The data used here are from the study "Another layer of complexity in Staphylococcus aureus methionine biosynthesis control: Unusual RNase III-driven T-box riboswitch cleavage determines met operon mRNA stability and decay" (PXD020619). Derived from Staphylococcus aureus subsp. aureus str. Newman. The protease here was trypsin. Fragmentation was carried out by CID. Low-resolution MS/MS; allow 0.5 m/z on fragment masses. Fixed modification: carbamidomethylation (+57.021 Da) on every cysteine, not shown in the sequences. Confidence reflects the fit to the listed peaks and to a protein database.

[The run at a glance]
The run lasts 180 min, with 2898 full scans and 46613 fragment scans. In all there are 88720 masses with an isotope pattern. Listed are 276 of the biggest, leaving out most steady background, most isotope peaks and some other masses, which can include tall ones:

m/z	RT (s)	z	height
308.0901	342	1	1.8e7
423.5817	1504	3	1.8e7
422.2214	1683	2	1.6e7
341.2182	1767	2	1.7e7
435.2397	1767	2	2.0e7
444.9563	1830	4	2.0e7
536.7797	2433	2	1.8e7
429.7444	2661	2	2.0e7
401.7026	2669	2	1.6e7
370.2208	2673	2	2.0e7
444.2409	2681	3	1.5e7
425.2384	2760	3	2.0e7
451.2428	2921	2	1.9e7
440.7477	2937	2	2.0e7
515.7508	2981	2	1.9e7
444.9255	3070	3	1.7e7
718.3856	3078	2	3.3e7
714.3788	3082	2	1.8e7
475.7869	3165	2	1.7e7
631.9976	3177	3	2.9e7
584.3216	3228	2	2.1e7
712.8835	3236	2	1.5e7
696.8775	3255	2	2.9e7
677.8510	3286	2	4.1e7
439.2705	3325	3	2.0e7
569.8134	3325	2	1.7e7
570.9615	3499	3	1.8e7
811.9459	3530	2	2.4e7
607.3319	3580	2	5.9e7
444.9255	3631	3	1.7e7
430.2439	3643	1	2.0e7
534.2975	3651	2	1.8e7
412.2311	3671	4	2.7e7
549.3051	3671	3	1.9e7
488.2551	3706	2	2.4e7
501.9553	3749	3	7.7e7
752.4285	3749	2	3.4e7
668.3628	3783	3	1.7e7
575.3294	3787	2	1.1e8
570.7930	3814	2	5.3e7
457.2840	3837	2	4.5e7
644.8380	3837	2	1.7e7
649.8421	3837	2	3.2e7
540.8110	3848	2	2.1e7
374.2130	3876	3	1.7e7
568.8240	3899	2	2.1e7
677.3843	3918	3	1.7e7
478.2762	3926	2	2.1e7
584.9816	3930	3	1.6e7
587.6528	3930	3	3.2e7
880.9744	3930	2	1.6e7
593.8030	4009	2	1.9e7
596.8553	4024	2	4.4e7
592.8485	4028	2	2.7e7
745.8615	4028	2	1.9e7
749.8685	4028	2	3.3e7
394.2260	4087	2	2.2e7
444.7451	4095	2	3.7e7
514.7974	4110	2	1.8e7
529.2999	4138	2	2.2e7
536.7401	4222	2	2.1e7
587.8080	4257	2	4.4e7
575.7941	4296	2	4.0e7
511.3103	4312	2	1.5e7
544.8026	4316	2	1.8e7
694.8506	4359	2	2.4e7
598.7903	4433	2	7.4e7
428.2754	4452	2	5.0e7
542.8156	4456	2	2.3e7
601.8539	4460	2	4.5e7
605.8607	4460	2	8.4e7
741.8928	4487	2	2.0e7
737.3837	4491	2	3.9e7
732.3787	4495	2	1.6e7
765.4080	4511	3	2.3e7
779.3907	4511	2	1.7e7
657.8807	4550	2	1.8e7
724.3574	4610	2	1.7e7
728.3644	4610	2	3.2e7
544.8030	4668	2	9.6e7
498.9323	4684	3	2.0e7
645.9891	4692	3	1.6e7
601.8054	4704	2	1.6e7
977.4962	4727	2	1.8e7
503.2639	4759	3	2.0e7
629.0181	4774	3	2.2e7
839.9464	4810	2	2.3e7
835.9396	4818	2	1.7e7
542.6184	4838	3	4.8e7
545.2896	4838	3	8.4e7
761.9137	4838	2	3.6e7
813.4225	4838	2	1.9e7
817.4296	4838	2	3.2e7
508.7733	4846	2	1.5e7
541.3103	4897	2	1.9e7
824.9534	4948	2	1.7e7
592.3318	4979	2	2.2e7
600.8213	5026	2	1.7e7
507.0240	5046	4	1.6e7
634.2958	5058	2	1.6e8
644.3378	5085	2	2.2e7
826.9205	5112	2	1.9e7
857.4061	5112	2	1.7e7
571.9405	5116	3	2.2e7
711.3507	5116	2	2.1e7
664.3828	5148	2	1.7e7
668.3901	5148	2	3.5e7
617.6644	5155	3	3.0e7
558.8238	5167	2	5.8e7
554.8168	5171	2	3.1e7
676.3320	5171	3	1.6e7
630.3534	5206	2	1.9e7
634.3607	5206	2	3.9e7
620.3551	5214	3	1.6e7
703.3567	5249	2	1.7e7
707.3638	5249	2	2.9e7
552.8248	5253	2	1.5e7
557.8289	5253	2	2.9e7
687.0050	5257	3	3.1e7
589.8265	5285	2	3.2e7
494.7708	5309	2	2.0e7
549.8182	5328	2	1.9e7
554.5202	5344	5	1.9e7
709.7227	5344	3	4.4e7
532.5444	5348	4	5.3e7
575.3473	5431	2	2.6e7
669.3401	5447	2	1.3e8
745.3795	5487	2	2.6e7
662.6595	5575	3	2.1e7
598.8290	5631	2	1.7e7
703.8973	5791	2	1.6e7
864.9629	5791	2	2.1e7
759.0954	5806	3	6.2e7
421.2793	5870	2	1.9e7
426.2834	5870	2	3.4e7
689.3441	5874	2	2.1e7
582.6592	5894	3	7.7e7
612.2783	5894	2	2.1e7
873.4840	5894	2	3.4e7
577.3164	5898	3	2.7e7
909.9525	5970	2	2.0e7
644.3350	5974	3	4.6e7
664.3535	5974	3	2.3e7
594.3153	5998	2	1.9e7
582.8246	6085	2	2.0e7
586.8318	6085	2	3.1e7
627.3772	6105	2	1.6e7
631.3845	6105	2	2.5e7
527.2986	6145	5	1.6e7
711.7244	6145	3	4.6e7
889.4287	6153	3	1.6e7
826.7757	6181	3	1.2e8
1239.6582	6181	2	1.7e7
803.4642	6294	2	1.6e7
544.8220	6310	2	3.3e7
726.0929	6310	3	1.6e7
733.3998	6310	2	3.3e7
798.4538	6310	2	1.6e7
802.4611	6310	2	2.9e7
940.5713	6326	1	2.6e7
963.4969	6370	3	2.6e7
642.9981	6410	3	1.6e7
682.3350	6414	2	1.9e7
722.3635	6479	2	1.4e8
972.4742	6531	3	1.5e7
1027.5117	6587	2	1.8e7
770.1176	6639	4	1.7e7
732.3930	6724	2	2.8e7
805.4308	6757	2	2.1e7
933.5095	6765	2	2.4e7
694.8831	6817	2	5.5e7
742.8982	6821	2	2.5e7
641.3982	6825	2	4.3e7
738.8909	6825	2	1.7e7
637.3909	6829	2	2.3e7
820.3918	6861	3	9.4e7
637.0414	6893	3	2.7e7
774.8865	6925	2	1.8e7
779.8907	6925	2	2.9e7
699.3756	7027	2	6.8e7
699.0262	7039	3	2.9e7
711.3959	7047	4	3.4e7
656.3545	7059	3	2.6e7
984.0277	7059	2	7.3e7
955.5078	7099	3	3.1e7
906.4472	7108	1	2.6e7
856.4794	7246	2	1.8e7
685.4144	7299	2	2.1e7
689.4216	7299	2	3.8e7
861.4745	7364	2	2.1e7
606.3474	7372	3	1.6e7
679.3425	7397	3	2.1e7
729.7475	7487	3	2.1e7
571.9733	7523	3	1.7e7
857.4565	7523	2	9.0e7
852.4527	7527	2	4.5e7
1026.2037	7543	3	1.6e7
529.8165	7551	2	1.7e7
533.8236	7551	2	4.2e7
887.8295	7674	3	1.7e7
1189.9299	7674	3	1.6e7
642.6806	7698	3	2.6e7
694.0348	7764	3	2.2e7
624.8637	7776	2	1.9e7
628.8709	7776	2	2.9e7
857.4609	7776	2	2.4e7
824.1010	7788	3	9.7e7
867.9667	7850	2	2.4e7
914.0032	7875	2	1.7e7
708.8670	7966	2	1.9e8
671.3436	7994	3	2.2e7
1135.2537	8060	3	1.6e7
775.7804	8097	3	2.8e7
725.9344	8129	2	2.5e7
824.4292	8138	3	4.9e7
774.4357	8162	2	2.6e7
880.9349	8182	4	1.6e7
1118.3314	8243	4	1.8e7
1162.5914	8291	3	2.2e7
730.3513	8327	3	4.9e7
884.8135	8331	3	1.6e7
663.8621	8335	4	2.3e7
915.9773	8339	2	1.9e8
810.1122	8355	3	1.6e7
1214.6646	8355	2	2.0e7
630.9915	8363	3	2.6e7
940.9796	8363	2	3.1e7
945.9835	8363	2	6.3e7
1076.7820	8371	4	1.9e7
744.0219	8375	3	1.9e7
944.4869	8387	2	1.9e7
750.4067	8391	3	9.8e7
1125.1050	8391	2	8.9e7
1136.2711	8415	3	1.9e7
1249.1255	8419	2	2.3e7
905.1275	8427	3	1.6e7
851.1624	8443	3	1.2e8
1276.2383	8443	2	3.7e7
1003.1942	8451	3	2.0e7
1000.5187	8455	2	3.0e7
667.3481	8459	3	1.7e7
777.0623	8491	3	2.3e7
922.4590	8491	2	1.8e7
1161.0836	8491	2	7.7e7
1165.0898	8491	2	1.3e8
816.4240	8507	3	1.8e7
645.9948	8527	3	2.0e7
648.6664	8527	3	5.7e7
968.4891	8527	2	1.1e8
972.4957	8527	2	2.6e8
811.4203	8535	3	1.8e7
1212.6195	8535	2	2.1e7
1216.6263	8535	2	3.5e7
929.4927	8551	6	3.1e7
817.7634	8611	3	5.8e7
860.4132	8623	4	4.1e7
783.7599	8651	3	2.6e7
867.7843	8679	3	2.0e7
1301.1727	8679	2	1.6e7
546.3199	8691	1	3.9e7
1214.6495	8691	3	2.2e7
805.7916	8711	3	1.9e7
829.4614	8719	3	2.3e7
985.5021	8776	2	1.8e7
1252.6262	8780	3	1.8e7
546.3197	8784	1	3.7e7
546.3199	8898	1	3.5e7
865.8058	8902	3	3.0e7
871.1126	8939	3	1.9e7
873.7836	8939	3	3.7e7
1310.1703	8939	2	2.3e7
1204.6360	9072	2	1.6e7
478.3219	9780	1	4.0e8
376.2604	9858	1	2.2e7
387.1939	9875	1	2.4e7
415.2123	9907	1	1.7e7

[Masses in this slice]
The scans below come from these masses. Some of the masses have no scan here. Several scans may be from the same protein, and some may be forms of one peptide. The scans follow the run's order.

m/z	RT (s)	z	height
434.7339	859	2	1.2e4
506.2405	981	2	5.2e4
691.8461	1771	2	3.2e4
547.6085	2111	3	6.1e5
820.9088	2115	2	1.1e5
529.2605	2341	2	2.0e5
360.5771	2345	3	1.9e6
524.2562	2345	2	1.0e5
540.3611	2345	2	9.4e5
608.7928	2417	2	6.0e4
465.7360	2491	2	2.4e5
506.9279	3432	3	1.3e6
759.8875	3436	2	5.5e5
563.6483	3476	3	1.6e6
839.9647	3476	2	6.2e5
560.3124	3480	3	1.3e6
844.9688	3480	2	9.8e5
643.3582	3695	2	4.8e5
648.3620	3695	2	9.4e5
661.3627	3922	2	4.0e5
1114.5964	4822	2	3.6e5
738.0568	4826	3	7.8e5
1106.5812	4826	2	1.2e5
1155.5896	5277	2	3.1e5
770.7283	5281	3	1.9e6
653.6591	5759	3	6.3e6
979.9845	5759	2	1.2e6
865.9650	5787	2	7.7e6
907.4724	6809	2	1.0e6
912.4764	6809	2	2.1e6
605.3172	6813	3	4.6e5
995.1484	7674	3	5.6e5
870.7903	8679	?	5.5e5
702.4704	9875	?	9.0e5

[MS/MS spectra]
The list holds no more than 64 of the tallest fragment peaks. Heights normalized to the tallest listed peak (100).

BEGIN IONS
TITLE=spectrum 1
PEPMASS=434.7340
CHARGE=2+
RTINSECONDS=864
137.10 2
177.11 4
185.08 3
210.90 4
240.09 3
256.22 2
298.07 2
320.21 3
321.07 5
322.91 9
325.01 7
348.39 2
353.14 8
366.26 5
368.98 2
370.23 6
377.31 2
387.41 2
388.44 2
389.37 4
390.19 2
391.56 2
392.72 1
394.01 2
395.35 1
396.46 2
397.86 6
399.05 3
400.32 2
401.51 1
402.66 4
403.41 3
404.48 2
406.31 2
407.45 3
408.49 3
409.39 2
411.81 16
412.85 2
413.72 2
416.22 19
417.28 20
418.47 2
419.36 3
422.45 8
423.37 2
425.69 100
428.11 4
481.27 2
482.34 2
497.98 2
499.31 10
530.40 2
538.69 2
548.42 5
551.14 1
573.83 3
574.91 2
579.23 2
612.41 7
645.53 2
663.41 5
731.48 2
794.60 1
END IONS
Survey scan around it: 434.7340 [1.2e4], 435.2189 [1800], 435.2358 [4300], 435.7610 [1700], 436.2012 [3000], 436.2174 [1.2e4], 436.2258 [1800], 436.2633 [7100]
Ion assignments: 256.22 is y2 | 612.41 is y5 | 137.10 is y1-H2O | 240.09 is b2-NH3 | 499.31 is y4 or b4 | 425.69 is precursor-H2O 2+
Putative peptide: QQIENTK(+8.01) [fairly confident, 95%]

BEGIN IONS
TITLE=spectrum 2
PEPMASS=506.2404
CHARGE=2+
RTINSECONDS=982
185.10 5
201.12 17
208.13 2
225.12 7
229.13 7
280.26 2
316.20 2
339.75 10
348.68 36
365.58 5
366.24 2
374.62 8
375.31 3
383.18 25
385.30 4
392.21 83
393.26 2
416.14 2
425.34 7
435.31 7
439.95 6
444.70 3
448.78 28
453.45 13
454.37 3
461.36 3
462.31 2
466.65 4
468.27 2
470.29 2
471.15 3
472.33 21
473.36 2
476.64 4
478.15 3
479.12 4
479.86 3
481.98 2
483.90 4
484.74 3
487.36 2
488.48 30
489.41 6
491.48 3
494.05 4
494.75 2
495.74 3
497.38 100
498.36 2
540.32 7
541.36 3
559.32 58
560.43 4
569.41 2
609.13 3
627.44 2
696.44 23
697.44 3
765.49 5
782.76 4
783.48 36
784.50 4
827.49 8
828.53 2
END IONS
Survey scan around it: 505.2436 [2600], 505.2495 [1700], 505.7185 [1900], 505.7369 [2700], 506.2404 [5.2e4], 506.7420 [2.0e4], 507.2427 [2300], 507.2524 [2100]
Ion assignments: 385.30 is y3 | 472.33 is y4 | 559.32 is y5 | 696.44 is y6 | 348.68 is y6 2+ | 783.48 is y7 | 392.21 is y7 2+ | 448.78 is y8 2+ | 229.13 is b2 | 316.20 is b3 | 453.45 is b4 | 540.32 is b5 | 627.44 is b6 | 827.49 is b8 | 339.75 is y6-H2O 2+ | 765.49 is y7-H2O | 383.18 is y7-H2O 2+ | 435.31 is b4-H2O | 201.12 is a2 | 425.34 is a4 | 497.38 is precursor-H2O 2+ | 473.36 is y4 isotope | 560.43 is y5 isotope | 697.44 is y6 isotope | 784.50 is y7 isotope | 828.53 is b8 isotope
Putative peptide: DISHSSAER(+10.01) [confident, 99%]

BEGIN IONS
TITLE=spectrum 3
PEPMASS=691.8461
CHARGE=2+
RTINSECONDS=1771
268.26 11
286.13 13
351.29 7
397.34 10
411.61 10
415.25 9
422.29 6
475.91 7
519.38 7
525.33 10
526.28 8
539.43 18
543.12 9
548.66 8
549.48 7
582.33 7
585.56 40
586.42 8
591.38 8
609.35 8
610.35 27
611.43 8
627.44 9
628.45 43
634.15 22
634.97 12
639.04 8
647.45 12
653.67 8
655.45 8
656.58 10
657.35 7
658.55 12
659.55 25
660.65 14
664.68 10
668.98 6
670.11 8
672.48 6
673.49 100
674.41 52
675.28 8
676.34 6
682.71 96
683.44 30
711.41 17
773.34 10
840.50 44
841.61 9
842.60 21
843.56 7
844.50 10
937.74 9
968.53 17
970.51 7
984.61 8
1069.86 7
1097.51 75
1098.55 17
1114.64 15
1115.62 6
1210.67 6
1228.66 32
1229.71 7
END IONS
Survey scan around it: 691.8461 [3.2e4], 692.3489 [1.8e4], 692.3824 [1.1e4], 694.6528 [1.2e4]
Ion assignments: 286.13 is y2 | 415.25 is y3 | 672.48 is y5 | 773.34 is y6 | 844.50 is y7 | 539.43 is b5 | 610.35 is b6 | 711.41 is b7 | 840.50 is b8 | 968.53 is b9 | 1097.51 is b10 | 1228.66 is b11 | 268.26 is y2-H2O | 525.33 is y4-H2O | 351.29 is b3-H2O | 422.29 is b4-H2O | 1210.67 is b11-H2O | 582.33 is a6 | 682.71 is precursor-H2O 2+ | 611.43 is b6 isotope | 841.61 is b8 isotope | 1098.55 is b10 isotope | 1229.71 is b11 isotope
Putative peptide: R(+10.01)AMAVATEQEMK(+8.01) [confident, 99%]

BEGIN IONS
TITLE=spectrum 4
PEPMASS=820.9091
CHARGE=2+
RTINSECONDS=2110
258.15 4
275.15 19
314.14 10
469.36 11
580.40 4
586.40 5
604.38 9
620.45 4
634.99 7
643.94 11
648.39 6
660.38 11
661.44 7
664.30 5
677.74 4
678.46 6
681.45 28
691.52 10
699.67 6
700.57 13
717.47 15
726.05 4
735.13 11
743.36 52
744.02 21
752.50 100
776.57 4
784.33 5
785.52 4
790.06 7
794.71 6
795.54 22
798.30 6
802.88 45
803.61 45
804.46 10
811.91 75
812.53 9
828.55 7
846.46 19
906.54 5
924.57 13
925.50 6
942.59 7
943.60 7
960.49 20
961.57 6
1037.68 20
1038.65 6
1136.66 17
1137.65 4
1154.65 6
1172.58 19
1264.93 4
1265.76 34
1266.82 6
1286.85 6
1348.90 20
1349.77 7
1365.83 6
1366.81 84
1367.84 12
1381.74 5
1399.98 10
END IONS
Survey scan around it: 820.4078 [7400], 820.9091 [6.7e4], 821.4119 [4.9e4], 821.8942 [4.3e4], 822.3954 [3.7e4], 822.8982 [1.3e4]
Ion assignments: 469.36 is y4 | 681.45 is y6 | 795.54 is y7 | 924.57 is y8 | 1037.68 is y9 | 1136.66 is y10 | 1265.76 is y11 | 1366.81 is y12 | 752.50 is y13 2+ | 275.15 is b2 | 604.38 is b5 | 717.47 is b6 | 846.46 is b7 | 960.49 is b8 | 1172.58 is b10 | 643.94 is b11 2+ | 700.57 is b12 2+ | 906.54 is y8-H2O | 258.15 is b2-NH3 | 586.40 is b5-H2O | 828.55 is b7-H2O | 942.59 is b8-H2O | 1154.65 is b10-H2O | 1381.74 is b12-H2O | 811.91 is precursor-H2O 2+ | 925.50 is y8 isotope | 961.57 is b8 isotope | 1038.65 is y9 isotope | 1137.65 is y10 isotope | 1266.82 is y11 isotope | 1367.84 is y12 isotope
Putative peptide: HHTEVLENPDNISK(+8.01) [confident, 99%]

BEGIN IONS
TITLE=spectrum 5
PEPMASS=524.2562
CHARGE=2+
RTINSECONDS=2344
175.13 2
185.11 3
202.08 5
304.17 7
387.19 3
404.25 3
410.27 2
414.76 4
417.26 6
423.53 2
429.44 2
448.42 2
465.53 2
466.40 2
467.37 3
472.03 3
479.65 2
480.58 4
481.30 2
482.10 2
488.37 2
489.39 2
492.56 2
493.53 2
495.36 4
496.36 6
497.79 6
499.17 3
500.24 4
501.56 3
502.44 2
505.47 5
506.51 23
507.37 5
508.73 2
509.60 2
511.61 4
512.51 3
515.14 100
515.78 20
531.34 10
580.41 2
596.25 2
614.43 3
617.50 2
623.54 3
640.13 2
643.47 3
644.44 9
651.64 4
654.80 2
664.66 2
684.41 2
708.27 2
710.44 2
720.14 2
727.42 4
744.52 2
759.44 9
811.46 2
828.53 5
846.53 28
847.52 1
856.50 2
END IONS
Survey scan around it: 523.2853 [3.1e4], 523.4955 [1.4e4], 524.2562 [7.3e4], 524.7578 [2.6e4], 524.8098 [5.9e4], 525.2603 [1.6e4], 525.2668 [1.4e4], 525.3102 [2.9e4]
Ion assignments: 175.13 is y1 | 304.17 is y2 | 417.26 is y3 | 531.34 is y4 | 644.44 is y5 | 759.44 is y6 | 846.53 is y7 | 202.08 is b2 | 404.25 is b4 | 744.52 is b7 | 828.53 is y7-H2O | 185.11 is b2-NH3 | 387.19 is b4-NH3 | 499.17 is b5-H2O | 500.24 is b5-NH3 | 727.42 is b7-NH3 | 856.50 is b8-NH3 | 515.14 is precursor-H2O 2+ | 847.52 is y7 isotope
Putative peptide: SNSDLNIER [confident, 99%]

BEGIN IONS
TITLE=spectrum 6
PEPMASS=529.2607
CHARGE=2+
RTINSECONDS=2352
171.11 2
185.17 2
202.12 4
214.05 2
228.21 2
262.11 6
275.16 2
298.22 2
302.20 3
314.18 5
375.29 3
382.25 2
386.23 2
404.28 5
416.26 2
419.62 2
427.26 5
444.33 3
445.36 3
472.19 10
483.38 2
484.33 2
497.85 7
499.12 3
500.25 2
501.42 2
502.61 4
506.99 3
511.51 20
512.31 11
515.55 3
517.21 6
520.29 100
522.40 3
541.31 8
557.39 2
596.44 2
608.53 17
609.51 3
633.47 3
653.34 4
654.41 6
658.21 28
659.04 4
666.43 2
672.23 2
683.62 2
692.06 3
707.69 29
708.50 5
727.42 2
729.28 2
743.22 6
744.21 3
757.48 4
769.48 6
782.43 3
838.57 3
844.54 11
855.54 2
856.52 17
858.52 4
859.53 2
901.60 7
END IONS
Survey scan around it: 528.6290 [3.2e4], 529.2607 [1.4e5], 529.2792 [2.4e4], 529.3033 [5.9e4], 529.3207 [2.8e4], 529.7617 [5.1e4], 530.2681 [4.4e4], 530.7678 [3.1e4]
Compared with scan 5, this peptide measures about 10.01 Da heavier. Recurring here: that scan's b2 and b4. Shifted by that mass: that scan's y2 to 314.18, y3 to 427.26, y4 to 541.31, y5 to 654.41, y6 to 769.48.
Ion assignments: 314.18 is y2 | 427.26 is y3 | 541.31 is y4 | 654.41 is y5 | 769.48 is y6 | 856.52 is y7 | 202.12 is b2 | 404.28 is b4 | 517.21 is b5 | 386.23 is b4-H2O | 727.42 is b7-NH3 | 520.29 is precursor-H2O 2+
Putative peptide: SNSDLNIER(+10.01) [confident, 99%]

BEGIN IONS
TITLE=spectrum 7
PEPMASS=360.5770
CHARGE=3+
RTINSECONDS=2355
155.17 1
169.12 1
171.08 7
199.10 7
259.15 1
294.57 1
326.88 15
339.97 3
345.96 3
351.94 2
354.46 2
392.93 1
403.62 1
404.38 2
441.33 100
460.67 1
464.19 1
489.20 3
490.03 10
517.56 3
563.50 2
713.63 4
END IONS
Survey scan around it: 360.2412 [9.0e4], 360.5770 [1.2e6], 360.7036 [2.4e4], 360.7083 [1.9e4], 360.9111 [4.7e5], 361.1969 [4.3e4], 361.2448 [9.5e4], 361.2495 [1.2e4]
Ion assignments: 517.56 is y4 | 713.63 is y6 | 441.33 is y8 2+ | 490.03 is y9 2+ | 326.88 is y9 3+ | 199.10 is b2 | 171.08 is a2
Putative peptide: TPPAPVLLK(+8.01)K(+8.01) [confident, 99%]

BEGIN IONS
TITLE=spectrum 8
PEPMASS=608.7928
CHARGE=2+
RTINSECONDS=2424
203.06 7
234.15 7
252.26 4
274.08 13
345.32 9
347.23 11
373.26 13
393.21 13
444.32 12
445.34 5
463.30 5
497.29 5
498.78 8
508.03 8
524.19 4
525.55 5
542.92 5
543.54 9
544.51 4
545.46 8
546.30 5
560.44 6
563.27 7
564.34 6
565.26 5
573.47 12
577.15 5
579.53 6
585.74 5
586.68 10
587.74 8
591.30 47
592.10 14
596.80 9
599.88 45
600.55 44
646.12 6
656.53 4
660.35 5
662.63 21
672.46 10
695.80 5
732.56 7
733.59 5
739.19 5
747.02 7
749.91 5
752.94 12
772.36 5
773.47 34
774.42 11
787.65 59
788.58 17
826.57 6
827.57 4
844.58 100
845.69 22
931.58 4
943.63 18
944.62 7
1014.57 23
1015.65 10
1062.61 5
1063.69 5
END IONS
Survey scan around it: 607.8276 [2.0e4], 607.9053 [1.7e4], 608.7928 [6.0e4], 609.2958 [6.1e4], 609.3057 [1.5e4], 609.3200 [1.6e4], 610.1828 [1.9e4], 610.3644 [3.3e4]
Against scan 3, this peptide measures about 166.11 Da lighter. The peaks in common include that scan's y5, y6 and y7. Shifted by that mass: that scan's b5 to 373.26 (b4 here), b6 to 444.32 (b5 here), b7 to 545.46 (b6 here), b10 to 931.58 (b9 here), b11 to 1062.61 (b10 here).
Ion assignments: 543.54 is y4 | 672.46 is y5 | 773.47 is y6 | 844.58 is y7 | 943.63 is y8 | 1014.57 is y9 | 508.03 is y9 2+ | 573.47 is y10 2+ | 203.06 is b2 | 274.08 is b3 | 373.26 is b4 | 444.32 is b5 | 545.46 is b6 | 931.58 is b9 | 1062.61 is b10 | 826.57 is y7-H2O | 656.53 is b7-H2O | 345.32 is a4 | 599.88 is precursor-H2O 2+ | 774.42 is y6 isotope | 827.57 is y7-H2O isotope | 845.69 is y7 isotope | 944.62 is y8 isotope | 1015.65 is y9 isotope
Putative peptide: AMAVATEQEMK(+8.01) [confident, 99%]

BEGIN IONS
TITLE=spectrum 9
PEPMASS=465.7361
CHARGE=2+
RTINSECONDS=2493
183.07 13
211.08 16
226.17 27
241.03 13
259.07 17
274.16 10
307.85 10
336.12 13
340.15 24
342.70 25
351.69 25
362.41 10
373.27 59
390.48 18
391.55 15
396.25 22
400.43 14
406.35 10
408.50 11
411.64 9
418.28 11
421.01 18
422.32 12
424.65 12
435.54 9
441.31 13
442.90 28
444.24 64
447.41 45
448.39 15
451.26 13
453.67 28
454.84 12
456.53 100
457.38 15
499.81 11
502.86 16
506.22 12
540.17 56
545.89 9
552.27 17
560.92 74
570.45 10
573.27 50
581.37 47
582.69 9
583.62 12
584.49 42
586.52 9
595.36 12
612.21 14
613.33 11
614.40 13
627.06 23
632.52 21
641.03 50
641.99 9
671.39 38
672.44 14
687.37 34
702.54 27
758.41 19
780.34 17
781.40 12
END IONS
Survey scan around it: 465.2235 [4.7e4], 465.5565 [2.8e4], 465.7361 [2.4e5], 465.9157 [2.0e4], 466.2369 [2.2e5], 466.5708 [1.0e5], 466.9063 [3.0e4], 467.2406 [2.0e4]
Ion assignments: 226.17 is y2 | 373.27 is y3 | 444.24 is y4 | 573.27 is y5 | 351.69 is y6 2+ | 211.08 is b2-H2O | 340.15 is b3-H2O | 456.53 is precursor-H2O 2+
Putative peptide: EVEEAFAK(+8.01) [confident, 99%]

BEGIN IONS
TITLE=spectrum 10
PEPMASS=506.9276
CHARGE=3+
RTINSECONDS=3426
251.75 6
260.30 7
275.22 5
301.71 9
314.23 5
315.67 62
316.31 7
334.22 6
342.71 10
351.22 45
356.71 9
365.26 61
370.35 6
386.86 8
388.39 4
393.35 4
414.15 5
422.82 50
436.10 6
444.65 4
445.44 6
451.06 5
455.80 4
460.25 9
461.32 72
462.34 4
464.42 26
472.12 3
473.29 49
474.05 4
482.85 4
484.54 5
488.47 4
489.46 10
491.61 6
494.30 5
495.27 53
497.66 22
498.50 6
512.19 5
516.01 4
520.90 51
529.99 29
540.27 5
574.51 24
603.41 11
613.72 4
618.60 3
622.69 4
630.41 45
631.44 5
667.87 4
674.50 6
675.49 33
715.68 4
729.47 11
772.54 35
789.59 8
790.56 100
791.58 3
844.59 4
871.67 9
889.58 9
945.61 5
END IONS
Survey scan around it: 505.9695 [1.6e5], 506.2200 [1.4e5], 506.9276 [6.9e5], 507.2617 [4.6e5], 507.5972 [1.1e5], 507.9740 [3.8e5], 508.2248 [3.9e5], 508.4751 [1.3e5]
Ion assignments: 314.23 is y2 | 461.32 is y3 | 574.51 is y4 | 675.49 is y5 | 790.56 is y6 | 889.58 is y7 | 445.44 is y7 2+ | 275.22 is b2 | 388.39 is b3 | 251.75 is b4 2+ | 630.41 is b5 | 315.67 is b5 2+ | 729.47 is b6 | 365.26 is b6 2+ | 844.59 is b7 | 422.82 is b7 2+ | 945.61 is b8 | 473.29 is b8 2+ | 529.99 is b9 2+ | 603.41 is b10 2+ | 370.35 is b3-H2O | 464.42 is b8-H2O 2+ | 520.90 is b9-H2O 2+ | 462.34 is y3 isotope | 631.44 is b5 isotope | 791.58 is y6 isotope
Putative peptide: HHLNQVDTIFER(+10.01) [confident, 99%]

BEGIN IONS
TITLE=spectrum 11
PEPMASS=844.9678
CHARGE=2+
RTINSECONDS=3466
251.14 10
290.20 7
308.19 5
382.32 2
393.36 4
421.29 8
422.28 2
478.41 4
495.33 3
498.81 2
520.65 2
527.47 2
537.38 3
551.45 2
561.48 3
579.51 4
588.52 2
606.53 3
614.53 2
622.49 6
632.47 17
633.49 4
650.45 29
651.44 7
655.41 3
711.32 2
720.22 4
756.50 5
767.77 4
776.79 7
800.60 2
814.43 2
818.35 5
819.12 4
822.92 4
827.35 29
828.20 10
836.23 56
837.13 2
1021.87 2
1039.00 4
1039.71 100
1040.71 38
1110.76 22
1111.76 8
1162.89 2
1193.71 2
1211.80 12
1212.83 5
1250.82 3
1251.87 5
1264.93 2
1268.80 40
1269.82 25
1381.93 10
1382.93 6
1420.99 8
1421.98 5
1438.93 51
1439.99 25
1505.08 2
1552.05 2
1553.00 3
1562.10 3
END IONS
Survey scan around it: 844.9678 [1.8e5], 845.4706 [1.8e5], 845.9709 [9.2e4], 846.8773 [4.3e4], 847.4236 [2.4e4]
Ion assignments: 527.47 is y4 | 655.41 is y5 | 756.50 is y6 | 1039.71 is y9 | 520.65 is y9 2+ | 1110.76 is y10 | 1211.80 is y11 | 606.53 is y11 2+ | 1268.80 is y12 | 1381.93 is y13 | 1438.93 is y14 | 720.22 is y14 2+ | 1552.05 is y15 | 776.79 is y15 2+ | 251.14 is b2 | 308.19 is b3 | 421.29 is b4 | 478.41 is b5 | 579.51 is b6 | 650.45 is b7 | 1250.82 is y12-H2O | 1251.87 is y12-NH3 | 1420.99 is y14-H2O | 290.20 is b3-H2O | 561.48 is b6-H2O | 632.47 is b7-H2O | 393.36 is a4 | 551.45 is a6 | 622.49 is a7 | 836.23 is precursor-H2O 2+ | 422.28 is b4 isotope | 651.44 is b7 isotope | 1040.71 is y9 isotope | 1111.76 is y10 isotope | 1212.83 is y11 isotope | 1269.82 is y12 isotope | 1382.93 is y13 isotope | 1421.98 is y14-H2O isotope | 1439.99 is y14 isotope | 1553.00 is y15 isotope
Putative peptide: HLGIGTAPVSTQTLQR(+10.01) [confident, 99%]

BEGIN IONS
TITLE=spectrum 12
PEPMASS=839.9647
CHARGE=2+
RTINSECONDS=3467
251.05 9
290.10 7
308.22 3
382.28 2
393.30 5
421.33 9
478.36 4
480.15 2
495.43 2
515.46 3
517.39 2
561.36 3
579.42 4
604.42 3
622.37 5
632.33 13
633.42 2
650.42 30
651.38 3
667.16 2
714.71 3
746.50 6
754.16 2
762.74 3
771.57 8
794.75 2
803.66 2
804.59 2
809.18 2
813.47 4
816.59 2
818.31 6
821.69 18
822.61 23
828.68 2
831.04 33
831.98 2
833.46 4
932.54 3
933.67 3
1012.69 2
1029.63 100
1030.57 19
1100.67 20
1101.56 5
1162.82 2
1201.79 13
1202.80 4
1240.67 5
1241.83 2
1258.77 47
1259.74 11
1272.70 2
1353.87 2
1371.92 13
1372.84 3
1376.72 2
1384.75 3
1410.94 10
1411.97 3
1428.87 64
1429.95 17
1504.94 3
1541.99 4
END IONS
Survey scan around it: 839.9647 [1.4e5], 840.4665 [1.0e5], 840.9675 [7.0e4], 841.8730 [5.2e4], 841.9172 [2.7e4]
Relative to scan 11, this peptide measures about 10.01 Da lighter. Recurring here: scan 11's b2, b3, b4, b5, b6 and b7. Moved by the same mass, divided by the ion's charge: scan 11's y4 to 517.39, y6 to 746.50, y9 to 1029.63, y9 2+ to 515.46, y10 to 1100.67.
Ion assignments: 517.39 is y4 | 746.50 is y6 | 833.46 is y7 | 932.54 is y8 | 1029.63 is y9 | 515.46 is y9 2+ | 1100.67 is y10 | 1201.79 is y11 | 1258.77 is y12 | 1371.92 is y13 | 1428.87 is y14 | 1541.99 is y15 | 771.57 is y15 2+ | 251.05 is b2 | 308.22 is b3 | 421.33 is b4 | 478.36 is b5 | 579.42 is b6 | 650.42 is b7 | 1376.72 is b14 | 1504.94 is b15 | 1012.69 is y9-NH3 | 1240.67 is y12-H2O | 1353.87 is y13-H2O | 1410.94 is y14-H2O | 290.10 is b3-H2O | 561.36 is b6-H2O | 632.33 is b7-H2O | 828.68 is b9-H2O | 393.30 is a4 | 622.37 is a7 | 831.04 is precursor-H2O 2+ | 651.38 is b7 isotope | 1030.57 is y9 isotope | 1101.56 is y10 isotope | 1202.80 is y11 isotope | 1241.83 is y12-H2O isotope | 1259.74 is y12 isotope | 1372.84 is y13 isotope | 1411.97 is y14-H2O isotope | 1429.95 is y14 isotope
Putative peptide: HLGIGTAPVSTQTLQR [confident, 99%]

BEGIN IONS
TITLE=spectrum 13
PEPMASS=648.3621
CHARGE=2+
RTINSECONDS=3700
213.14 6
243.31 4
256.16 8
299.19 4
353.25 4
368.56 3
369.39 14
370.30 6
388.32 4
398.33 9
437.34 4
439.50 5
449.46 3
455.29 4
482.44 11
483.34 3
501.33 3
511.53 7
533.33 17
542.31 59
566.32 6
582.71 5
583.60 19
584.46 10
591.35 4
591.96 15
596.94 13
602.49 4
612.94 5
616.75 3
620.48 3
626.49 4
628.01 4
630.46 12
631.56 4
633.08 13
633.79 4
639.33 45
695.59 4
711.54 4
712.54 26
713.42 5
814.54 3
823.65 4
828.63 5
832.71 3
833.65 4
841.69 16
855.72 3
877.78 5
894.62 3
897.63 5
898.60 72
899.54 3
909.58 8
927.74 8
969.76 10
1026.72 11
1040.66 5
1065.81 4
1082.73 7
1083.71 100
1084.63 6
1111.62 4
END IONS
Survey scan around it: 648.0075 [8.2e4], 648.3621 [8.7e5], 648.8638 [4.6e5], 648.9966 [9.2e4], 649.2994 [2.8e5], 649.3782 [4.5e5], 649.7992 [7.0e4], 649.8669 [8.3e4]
Ion assignments: 256.16 is y2 | 369.39 is y3 | 482.44 is y4 | 583.60 is y5 | 712.54 is y6 | 841.69 is y7 | 898.60 is y8 | 969.76 is y9 | 1026.72 is y10 | 1083.71 is y11 | 542.31 is y11 2+ | 591.96 is y12 2+ | 398.33 is b5 | 584.46 is b7 | 814.54 is b9 | 927.74 is b10 | 1040.66 is b11 | 823.65 is y7-H2O | 533.33 is y11-H2O 2+ | 437.34 is b6-H2O | 909.58 is b10-H2O | 639.33 is precursor-H2O 2+ | 483.34 is y4 isotope | 899.54 is y8 isotope | 1084.63 is y11 isotope
Putative peptide: LVGGAGEETIIAR(+10.01) [confident, 99%]

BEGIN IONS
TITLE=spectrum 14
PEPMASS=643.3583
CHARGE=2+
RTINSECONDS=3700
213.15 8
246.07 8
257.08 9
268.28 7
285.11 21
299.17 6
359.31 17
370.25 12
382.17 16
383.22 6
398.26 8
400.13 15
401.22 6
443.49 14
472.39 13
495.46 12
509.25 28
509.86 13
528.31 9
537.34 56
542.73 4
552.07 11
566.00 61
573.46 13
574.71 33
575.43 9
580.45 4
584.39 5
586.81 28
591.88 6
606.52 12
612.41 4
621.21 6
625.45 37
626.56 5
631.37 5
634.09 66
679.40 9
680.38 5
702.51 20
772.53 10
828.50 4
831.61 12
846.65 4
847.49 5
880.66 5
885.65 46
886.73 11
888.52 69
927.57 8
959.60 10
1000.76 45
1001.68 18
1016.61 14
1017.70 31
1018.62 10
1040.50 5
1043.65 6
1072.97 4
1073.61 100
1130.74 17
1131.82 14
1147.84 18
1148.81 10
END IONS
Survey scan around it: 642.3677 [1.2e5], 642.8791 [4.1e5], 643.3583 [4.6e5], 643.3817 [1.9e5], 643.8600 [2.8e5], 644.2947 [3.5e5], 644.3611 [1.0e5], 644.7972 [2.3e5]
Compared with scan 13, this peptide measures about 10.01 Da lighter. Shared peaks include scan 13's b5, b7, b10 and b11. Moved by the same mass: that scan's y3 to 359.31, y4 to 472.39, y5 to 573.46, y6 to 702.51, y7 to 831.61.
Ion assignments: 359.31 is y3 | 472.39 is y4 | 573.46 is y5 | 702.51 is y6 | 831.61 is y7 | 888.52 is y8 | 959.60 is y9 | 1016.61 is y10 | 1073.61 is y11 | 537.34 is y11 2+ | 586.81 is y12 2+ | 213.15 is b2 | 398.26 is b5 | 584.39 is b7 | 927.57 is b10 | 1040.50 is b11 | 299.17 is a4 | 370.25 is a5 | 634.09 is precursor-H2O 2+
Putative peptide: LVGGAGEETIIAR [confident, 99%]

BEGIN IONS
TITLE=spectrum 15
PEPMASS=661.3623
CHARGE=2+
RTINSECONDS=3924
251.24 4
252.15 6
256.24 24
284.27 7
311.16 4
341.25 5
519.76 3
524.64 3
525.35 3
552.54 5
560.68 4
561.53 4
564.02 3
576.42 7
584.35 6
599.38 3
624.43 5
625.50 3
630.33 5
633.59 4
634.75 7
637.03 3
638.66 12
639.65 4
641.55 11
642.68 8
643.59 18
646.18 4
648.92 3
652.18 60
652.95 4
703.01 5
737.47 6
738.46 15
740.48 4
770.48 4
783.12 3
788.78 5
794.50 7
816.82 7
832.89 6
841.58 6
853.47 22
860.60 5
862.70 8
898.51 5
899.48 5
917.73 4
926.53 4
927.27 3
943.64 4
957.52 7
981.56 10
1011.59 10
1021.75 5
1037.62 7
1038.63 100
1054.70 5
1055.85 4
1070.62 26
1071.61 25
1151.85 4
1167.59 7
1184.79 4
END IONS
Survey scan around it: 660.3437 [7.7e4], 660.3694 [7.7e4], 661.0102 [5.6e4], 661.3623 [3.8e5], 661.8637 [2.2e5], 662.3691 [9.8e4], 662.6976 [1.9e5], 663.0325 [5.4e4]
Ion assignments: 252.15 is y2 | 943.64 is y8 | 1071.61 is y9 | 1184.79 is y10 | 251.24 is b2 | 624.43 is b5 | 737.47 is b6 | 794.50 is b7 | 957.52 is b8 | 1070.62 is b9 | 1167.59 is b10 | 926.53 is y8-NH3 | 652.18 is precursor-H2O 2+
Putative peptide: HIQNMIGYIPK(+8.01) [confident, 99%]

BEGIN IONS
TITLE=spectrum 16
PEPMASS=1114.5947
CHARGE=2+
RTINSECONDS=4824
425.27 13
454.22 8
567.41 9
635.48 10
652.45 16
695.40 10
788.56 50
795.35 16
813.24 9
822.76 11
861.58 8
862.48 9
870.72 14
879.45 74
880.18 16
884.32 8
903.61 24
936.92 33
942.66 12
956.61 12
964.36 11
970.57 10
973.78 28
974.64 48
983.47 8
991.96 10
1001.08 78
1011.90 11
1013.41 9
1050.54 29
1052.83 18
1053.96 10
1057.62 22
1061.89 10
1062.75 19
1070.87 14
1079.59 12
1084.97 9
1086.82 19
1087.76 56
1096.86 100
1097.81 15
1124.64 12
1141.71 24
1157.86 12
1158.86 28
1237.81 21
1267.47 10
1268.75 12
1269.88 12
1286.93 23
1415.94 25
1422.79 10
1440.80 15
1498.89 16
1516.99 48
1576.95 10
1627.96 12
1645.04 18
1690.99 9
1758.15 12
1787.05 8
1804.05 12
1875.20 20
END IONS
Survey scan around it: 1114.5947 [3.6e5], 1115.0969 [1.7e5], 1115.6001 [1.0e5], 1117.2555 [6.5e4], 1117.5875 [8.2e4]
Ion assignments: 425.27 is y4 | 652.45 is y6 | 788.56 is y7 | 903.61 is y8 | 974.64 is y9 | 1087.76 is y10 | 1158.86 is y11 | 1286.93 is y12 | 1415.94 is y13 | 1516.99 is y14 | 1645.04 is y15 | 1758.15 is y16 | 879.45 is y16 2+ | 936.92 is y17 2+ | 1001.08 is y19 2+ | 1057.62 is y20 2+ | 942.66 is b9 | 1141.71 is b11 | 1440.80 is b14 | 1576.95 is b15 | 1690.99 is b16 | 1804.05 is b17 | 1875.20 is b18 | 635.48 is y6-NH3 | 956.61 is y9-H2O | 1627.96 is y15-NH3 | 567.41 is b6-NH3 | 695.40 is b7-NH3 | 1124.64 is b11-NH3 | 1237.81 is b12-NH3 | 1422.79 is b14-H2O | 1787.05 is b17-NH3
Putative peptide: NIGADLQTEQALADK(+8.01)NIAQAK(+8.01) [confident, 99%]

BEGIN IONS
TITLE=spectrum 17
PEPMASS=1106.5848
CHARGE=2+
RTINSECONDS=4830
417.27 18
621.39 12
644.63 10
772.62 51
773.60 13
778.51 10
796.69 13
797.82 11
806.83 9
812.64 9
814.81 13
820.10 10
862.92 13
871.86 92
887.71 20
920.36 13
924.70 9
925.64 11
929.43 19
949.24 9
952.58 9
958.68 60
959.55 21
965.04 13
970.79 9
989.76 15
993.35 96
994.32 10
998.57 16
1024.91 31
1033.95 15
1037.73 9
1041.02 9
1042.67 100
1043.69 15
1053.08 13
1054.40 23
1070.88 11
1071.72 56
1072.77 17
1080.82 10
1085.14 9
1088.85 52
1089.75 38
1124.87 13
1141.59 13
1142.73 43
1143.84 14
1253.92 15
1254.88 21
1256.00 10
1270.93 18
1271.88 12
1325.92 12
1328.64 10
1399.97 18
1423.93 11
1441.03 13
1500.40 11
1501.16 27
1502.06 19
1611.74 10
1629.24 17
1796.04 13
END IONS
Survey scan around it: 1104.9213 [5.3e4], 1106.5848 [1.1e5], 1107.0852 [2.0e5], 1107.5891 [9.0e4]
Compared with scan 16, the neutral mass is about 16.02 Da lighter. Recurring here: scan 16's b11 and b14. Moved by the same mass: that scan's y7 to 772.62, y8 to 887.71, y9 to 958.68, y10 to 1071.72, y11 to 1142.73.
Ion assignments: 417.27 is y4 | 644.63 is y6 | 772.62 is y7 | 887.71 is y8 | 958.68 is y9 | 1071.72 is y10 | 1142.73 is y11 | 1270.93 is y12 | 1399.97 is y13 | 1501.16 is y14 | 1629.24 is y15 | 871.86 is y16 2+ | 929.43 is y17 2+ | 993.35 is y19 2+ | 1070.88 is b10 | 1141.59 is b11 | 1254.88 is b12 | 1325.92 is b13 | 1441.03 is b14 | 1796.04 is b17 | 1033.95 is b20 2+ | 1253.92 is y12-NH3 | 796.69 is b8-NH3 | 924.70 is b9-H2O | 925.64 is b9-NH3 | 1423.93 is b14-NH3 | 1124.87 is y11-H2O or b11-NH3 | 773.60 is y7 isotope | 959.55 is y9 isotope | 1072.77 is y10 isotope | 1143.84 is y11 isotope | 1256.00 is b12 isotope | 1271.88 is y12 isotope | 1502.06 is y14 isotope
Putative peptide: NIGADLQTEQALADKNIAQAK [confident, 99%]

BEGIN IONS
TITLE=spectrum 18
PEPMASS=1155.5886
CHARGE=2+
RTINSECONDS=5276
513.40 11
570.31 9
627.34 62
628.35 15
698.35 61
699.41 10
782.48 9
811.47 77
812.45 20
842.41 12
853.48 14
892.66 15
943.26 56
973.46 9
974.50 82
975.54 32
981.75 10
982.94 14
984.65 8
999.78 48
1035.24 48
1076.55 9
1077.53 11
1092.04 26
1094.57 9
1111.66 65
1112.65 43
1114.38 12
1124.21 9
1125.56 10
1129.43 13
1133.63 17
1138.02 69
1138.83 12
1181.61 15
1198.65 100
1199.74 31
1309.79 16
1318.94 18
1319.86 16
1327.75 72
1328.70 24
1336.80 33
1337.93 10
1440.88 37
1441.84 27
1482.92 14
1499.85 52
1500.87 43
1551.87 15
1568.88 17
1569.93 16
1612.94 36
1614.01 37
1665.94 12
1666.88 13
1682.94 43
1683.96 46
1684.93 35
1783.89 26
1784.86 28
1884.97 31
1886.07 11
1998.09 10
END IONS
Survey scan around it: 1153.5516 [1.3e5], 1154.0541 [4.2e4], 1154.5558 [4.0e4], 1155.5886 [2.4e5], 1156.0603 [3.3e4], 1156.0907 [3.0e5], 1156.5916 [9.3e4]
Ion assignments: 513.40 is y4 | 570.31 is y5 | 627.34 is y6 | 698.35 is y7 | 811.47 is y8 | 974.50 is y9 | 1111.66 is y10 | 1198.65 is y11 | 1327.75 is y12 | 1440.88 is y13 | 1568.88 is y14 | 1682.94 is y15 | 1783.89 is y16 | 892.66 is y16 2+ | 1884.97 is y17 | 943.26 is y17 2+ | 1998.09 is y18 | 999.78 is y18 2+ | 1035.24 is y19 2+ | 1336.80 is b13 | 1499.85 is b14 | 1612.94 is b15 | 1094.57 is y10-NH3 | 1309.79 is y12-H2O | 1551.87 is y14-NH3 | 853.48 is b9-NH3 | 1665.94 is b16-H2O | 1181.61 is y11-NH3 or b12-H2O | 628.35 is y6 isotope | 699.41 is y7 isotope | 812.45 is y8 isotope | 975.54 is y9 isotope | 1328.70 is y12 isotope | 1337.93 is b13 isotope | 1441.84 is y13 isotope | 1500.87 is b14 isotope | 1569.93 is y14 isotope | 1614.01 is b15 isotope | 1666.88 is b16-H2O isotope | 1784.86 is y16 isotope | 1886.07 is y17 isotope
Putative peptide: AGLALTTNQLESHYLAGGNVDR(+10.01) [confident, 99%]

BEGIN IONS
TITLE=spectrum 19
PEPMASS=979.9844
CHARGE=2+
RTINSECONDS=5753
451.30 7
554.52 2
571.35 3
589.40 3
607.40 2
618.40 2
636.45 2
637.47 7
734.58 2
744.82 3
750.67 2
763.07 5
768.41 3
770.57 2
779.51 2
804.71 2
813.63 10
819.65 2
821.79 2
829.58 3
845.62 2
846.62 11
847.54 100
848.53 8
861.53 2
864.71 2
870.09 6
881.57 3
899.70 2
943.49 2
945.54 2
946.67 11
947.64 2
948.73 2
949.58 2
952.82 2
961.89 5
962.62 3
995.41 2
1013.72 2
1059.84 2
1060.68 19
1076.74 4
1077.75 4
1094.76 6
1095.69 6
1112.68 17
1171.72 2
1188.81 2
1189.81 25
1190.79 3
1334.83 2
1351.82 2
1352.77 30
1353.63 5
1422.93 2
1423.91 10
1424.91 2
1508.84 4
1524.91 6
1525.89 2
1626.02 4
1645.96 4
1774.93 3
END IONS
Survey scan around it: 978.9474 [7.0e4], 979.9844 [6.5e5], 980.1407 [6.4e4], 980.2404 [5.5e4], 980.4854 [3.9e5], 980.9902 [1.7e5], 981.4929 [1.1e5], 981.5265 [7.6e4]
Ion assignments: 451.30 is y3 | 637.47 is y4 | 750.67 is y5 | 847.54 is y6 | 946.67 is y7 | 1060.68 is y8 | 1189.81 is y9 | 1352.77 is y10 | 1423.91 is y11 | 1524.91 is y12 | 763.07 is y12 2+ | 1626.02 is y13 | 813.63 is y13 2+ | 870.09 is y14 2+ | 607.40 is b6 | 1112.68 is b10 | 1508.84 is b13 | 1645.96 is b14 | 1774.93 is b15 | 829.58 is y6-H2O | 1171.72 is y9-H2O | 1334.83 is y10-H2O | 589.40 is b6-H2O | 881.57 is b8-H2O | 1094.76 is b10-H2O | 1095.69 is b10-NH3 | 848.53 is y6 isotope | 947.64 is y7 isotope | 1190.79 is y9 isotope | 1353.63 is y10 isotope | 1424.91 is y11 isotope | 1525.89 is y12 isotope
Putative peptide: GYITTAYENVPLWHER(+10.01) [confident, 99%]

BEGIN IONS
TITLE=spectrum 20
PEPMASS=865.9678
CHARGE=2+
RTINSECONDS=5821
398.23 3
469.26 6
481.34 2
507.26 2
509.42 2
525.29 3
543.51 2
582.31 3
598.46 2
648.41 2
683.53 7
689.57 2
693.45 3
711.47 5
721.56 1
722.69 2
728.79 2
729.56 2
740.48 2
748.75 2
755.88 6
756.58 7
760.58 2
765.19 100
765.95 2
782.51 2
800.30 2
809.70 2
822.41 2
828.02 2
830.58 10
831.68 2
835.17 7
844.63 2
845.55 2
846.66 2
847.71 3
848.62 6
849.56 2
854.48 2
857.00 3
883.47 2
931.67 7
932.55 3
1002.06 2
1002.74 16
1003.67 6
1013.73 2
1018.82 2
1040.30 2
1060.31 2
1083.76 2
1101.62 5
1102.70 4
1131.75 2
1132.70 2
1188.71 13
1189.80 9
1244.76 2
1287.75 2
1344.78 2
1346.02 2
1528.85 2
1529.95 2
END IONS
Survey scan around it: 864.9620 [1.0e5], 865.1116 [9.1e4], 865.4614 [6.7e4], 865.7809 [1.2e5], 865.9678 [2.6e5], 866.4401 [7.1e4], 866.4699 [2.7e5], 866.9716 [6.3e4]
Ion assignments: 398.23 is y3 | 469.26 is y4 | 582.31 is y5 | 683.53 is y6 | 830.58 is y7 | 931.67 is y8 | 1002.74 is y9 | 1101.62 is y10 | 1188.71 is y11 | 1287.75 is y12 | 765.19 is y15 2+ | 729.56 is b8 | 525.29 is b6-H2O | 711.47 is b8-H2O | 782.51 is b9-H2O | 883.47 is b10-H2O | 1529.95 is b16-NH3 | 857.00 is precursor-H2O 2+ | 831.68 is y7 isotope | 932.55 is y8 isotope | 1003.67 is y9 isotope | 1102.70 is y10 isotope | 1189.80 is y11 isotope
Putative peptide: TTPSGVSVATFTLAVNR(+10.01) [confident, 99%]

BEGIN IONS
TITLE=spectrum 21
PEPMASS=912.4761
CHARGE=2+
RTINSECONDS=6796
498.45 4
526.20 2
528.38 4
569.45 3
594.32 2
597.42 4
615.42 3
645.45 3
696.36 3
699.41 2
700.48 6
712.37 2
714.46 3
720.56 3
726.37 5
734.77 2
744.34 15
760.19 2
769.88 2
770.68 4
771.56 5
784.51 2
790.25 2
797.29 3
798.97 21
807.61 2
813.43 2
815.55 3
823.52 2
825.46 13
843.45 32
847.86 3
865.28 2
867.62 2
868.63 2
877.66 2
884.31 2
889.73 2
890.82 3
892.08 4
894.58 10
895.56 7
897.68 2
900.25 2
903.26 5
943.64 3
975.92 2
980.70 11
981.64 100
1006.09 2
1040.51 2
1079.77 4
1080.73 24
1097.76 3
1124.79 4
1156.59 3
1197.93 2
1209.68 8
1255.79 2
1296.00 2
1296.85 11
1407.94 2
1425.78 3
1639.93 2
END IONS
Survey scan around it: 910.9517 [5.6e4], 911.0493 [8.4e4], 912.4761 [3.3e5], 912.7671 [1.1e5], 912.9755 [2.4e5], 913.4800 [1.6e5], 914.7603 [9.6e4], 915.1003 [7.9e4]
Ion assignments: 498.45 is y4 | 569.45 is y5 | 700.48 is y6 | 771.56 is y7 | 981.64 is y9 | 1080.73 is y10 | 1209.68 is y11 | 1296.85 is y12 | 1425.78 is y13 | 813.43 is y15 2+ | 528.38 is b5 | 615.42 is b6 | 744.34 is b7 | 843.45 is b8 | 1124.79 is b11 | 1255.79 is b12 | 1639.93 is b16 | 597.42 is b6-H2O | 726.37 is b7-H2O | 825.46 is b8-H2O | 815.55 is a8
Putative peptide: VVEAESEVPLAMAEALR(+10.01) [confident, 99%]

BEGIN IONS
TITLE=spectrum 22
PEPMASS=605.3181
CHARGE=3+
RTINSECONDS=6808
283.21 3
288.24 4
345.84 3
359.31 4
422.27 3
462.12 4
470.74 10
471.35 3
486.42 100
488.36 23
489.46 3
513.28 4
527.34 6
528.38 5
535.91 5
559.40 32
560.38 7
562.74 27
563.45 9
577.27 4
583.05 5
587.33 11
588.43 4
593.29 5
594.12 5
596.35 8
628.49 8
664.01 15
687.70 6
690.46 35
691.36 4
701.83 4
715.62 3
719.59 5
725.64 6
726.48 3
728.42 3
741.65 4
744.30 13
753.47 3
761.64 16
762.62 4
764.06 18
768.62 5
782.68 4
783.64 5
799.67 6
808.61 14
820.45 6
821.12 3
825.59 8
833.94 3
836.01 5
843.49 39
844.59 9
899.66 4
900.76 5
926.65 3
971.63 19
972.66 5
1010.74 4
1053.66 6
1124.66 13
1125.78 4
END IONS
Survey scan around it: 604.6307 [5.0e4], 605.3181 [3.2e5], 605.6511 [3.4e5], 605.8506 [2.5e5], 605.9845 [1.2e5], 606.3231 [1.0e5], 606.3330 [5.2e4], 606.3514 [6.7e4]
Compared with scan 21, this peptide measures about 10.01 Da lighter. Shared peaks include that scan's b8 and b11. Moved by the same mass: that scan's y4 to 488.36, y5 to 559.40, y6 to 690.46, y7 to 761.64, y9 to 971.63.
Ion assignments: 288.24 is y2 | 359.31 is y3 | 488.36 is y4 | 559.40 is y5 | 690.46 is y6 | 761.64 is y7 | 971.63 is y9 | 486.42 is y9 2+ | 535.91 is y10 2+ | 808.61 is y15 2+ | 843.49 is b8 | 422.27 is b8 2+ | 470.74 is b9 2+ | 1053.66 is b10 | 1124.66 is b11 | 562.74 is b11 2+ | 628.49 is b12 2+ | 664.01 is b13 2+ | 728.42 is b14 2+ | 764.06 is b15 2+ | 820.45 is b16 2+ | 587.33 is a6 | 744.30 is y14 2+ or b7 | 489.46 is y4 isotope | 560.38 is y5 isotope | 691.36 is y6 isotope | 762.62 is y7 isotope | 844.59 is b8 isotope | 972.66 is y9 isotope | 1125.78 is b11 isotope
Putative peptide: VVEAESEVPLAMAEALR [confident, 99%]

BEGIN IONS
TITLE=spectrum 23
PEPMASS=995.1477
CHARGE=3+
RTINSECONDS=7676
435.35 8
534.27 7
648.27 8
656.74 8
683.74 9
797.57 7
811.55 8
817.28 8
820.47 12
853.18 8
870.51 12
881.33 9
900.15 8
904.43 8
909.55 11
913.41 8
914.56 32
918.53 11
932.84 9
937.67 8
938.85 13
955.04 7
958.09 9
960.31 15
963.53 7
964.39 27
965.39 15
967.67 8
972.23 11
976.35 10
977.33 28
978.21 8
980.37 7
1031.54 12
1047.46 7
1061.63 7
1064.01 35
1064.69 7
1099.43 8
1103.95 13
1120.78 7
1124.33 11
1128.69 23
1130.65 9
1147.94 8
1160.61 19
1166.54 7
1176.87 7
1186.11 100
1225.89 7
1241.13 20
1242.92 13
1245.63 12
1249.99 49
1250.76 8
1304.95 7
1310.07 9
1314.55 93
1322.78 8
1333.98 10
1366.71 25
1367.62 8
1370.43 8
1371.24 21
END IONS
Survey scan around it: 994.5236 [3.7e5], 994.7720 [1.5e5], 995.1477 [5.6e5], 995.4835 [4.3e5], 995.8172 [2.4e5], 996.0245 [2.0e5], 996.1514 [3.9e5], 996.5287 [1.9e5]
Ion assignments: 918.53 is y7 | 1031.54 is y8 | 1160.61 is y9 | 820.47 is y13 2+ | 913.41 is y15 2+ | 964.39 is y16 2+ | 1064.01 is y18 2+ | 1128.69 is y19 2+ | 1186.11 is y20 2+ | 1249.99 is y21 2+ | 1314.55 is y22 2+ | 1371.24 is y23 2+ | 914.56 is y23 3+ | 1245.63 is b11 | 977.33 is b17 2+ | 1366.71 is b23 2+ | 811.55 is y13-H2O 2+ | 955.04 is y16-H2O 2+ | 1130.65 is a10
Putative peptide: ELIEQDESITSVLTK(+8.01)EELDECFDPK(+8.01) [confident, 99%]

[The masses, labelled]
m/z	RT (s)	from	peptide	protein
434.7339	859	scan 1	QQIENTK(+8.01)	SAV1341
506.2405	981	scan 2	DISHSSAER(+10.01)	purB
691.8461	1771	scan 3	R(+10.01)AMAVATEQEMK(+8.01)	floA
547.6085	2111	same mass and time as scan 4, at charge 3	HHTEVLENPDNISK(+8.01)	floA
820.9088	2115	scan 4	HHTEVLENPDNISK(+8.01)	floA
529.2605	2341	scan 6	SNSDLNIER(+10.01)	SAV1341
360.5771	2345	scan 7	TPPAPVLLK(+8.01)K(+8.01)	rplK
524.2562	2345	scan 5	SNSDLNIER	SAV1341
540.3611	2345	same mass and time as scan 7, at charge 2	TPPAPVLLK(+8.01)K(+8.01)	rplK
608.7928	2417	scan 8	AMAVATEQEMK(+8.01)	floA
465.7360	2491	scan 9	EVEEAFAK(+8.01)	purB
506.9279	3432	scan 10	HHLNQVDTIFER(+10.01)	purB
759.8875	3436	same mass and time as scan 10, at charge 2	HHLNQVDTIFER(+10.01)	purB
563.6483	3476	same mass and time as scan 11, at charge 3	HLGIGTAPVSTQTLQR(+10.01)	purB
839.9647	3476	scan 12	HLGIGTAPVSTQTLQR	purB
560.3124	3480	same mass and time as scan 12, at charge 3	HLGIGTAPVSTQTLQR	purB
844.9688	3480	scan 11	HLGIGTAPVSTQTLQR(+10.01)	purB
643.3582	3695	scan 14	LVGGAGEETIIAR	floA
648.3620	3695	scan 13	LVGGAGEETIIAR(+10.01)	floA
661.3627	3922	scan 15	HIQNMIGYIPK(+8.01)	pgcA
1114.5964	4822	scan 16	NIGADLQTEQALADK(+8.01)NIAQAK(+8.01)	floA
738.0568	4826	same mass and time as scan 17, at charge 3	NIGADLQTEQALADKNIAQAK	floA
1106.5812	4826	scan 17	NIGADLQTEQALADKNIAQAK	floA
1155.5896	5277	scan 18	AGLALTTNQLESHYLAGGNVDR(+10.01)	floA
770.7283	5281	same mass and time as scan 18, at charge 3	AGLALTTNQLESHYLAGGNVDR(+10.01)	floA
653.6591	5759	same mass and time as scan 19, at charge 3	GYITTAYENVPLWHER(+10.01)	purB
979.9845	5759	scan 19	GYITTAYENVPLWHER(+10.01)	purB
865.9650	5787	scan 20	TTPSGVSVATFTLAVNR(+10.01)	Single-stranded DNA-binding protein (A0A0H3K684)
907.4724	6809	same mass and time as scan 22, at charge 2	VVEAESEVPLAMAEALR	floA
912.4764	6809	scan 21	VVEAESEVPLAMAEALR(+10.01)	floA
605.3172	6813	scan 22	VVEAESEVPLAMAEALR	floA
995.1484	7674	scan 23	ELIEQDESITSVLTK(+8.01)EELDECFDPK(+8.01)	purB
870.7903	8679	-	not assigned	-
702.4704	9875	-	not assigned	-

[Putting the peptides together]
- Scans 1, 5 and 6: 2 peptides of UPF0291 protein SAV1341 (SAV1341, P60074). These scans cover residues 2-10 and 48-54 of its 79 residues.
- Scans 2, 9, 10, 11, 12, 19 and 23: 6 peptides of Adenylosuccinate lyase (purB, Q99SX9). These scans cover residues 201-216, 250-257, 286-310 and 391-427 of its 431 residues.
- Scans 3, 4, 8, 13, 14, 16, 17, 18, 21 and 22: 7 peptides of Flotillin-like protein FloA (floA, A6QHB6). These scans cover residues 67-88, 161-173, 187-200, 228-248, 253-264 and 274-290 of its 329 residues.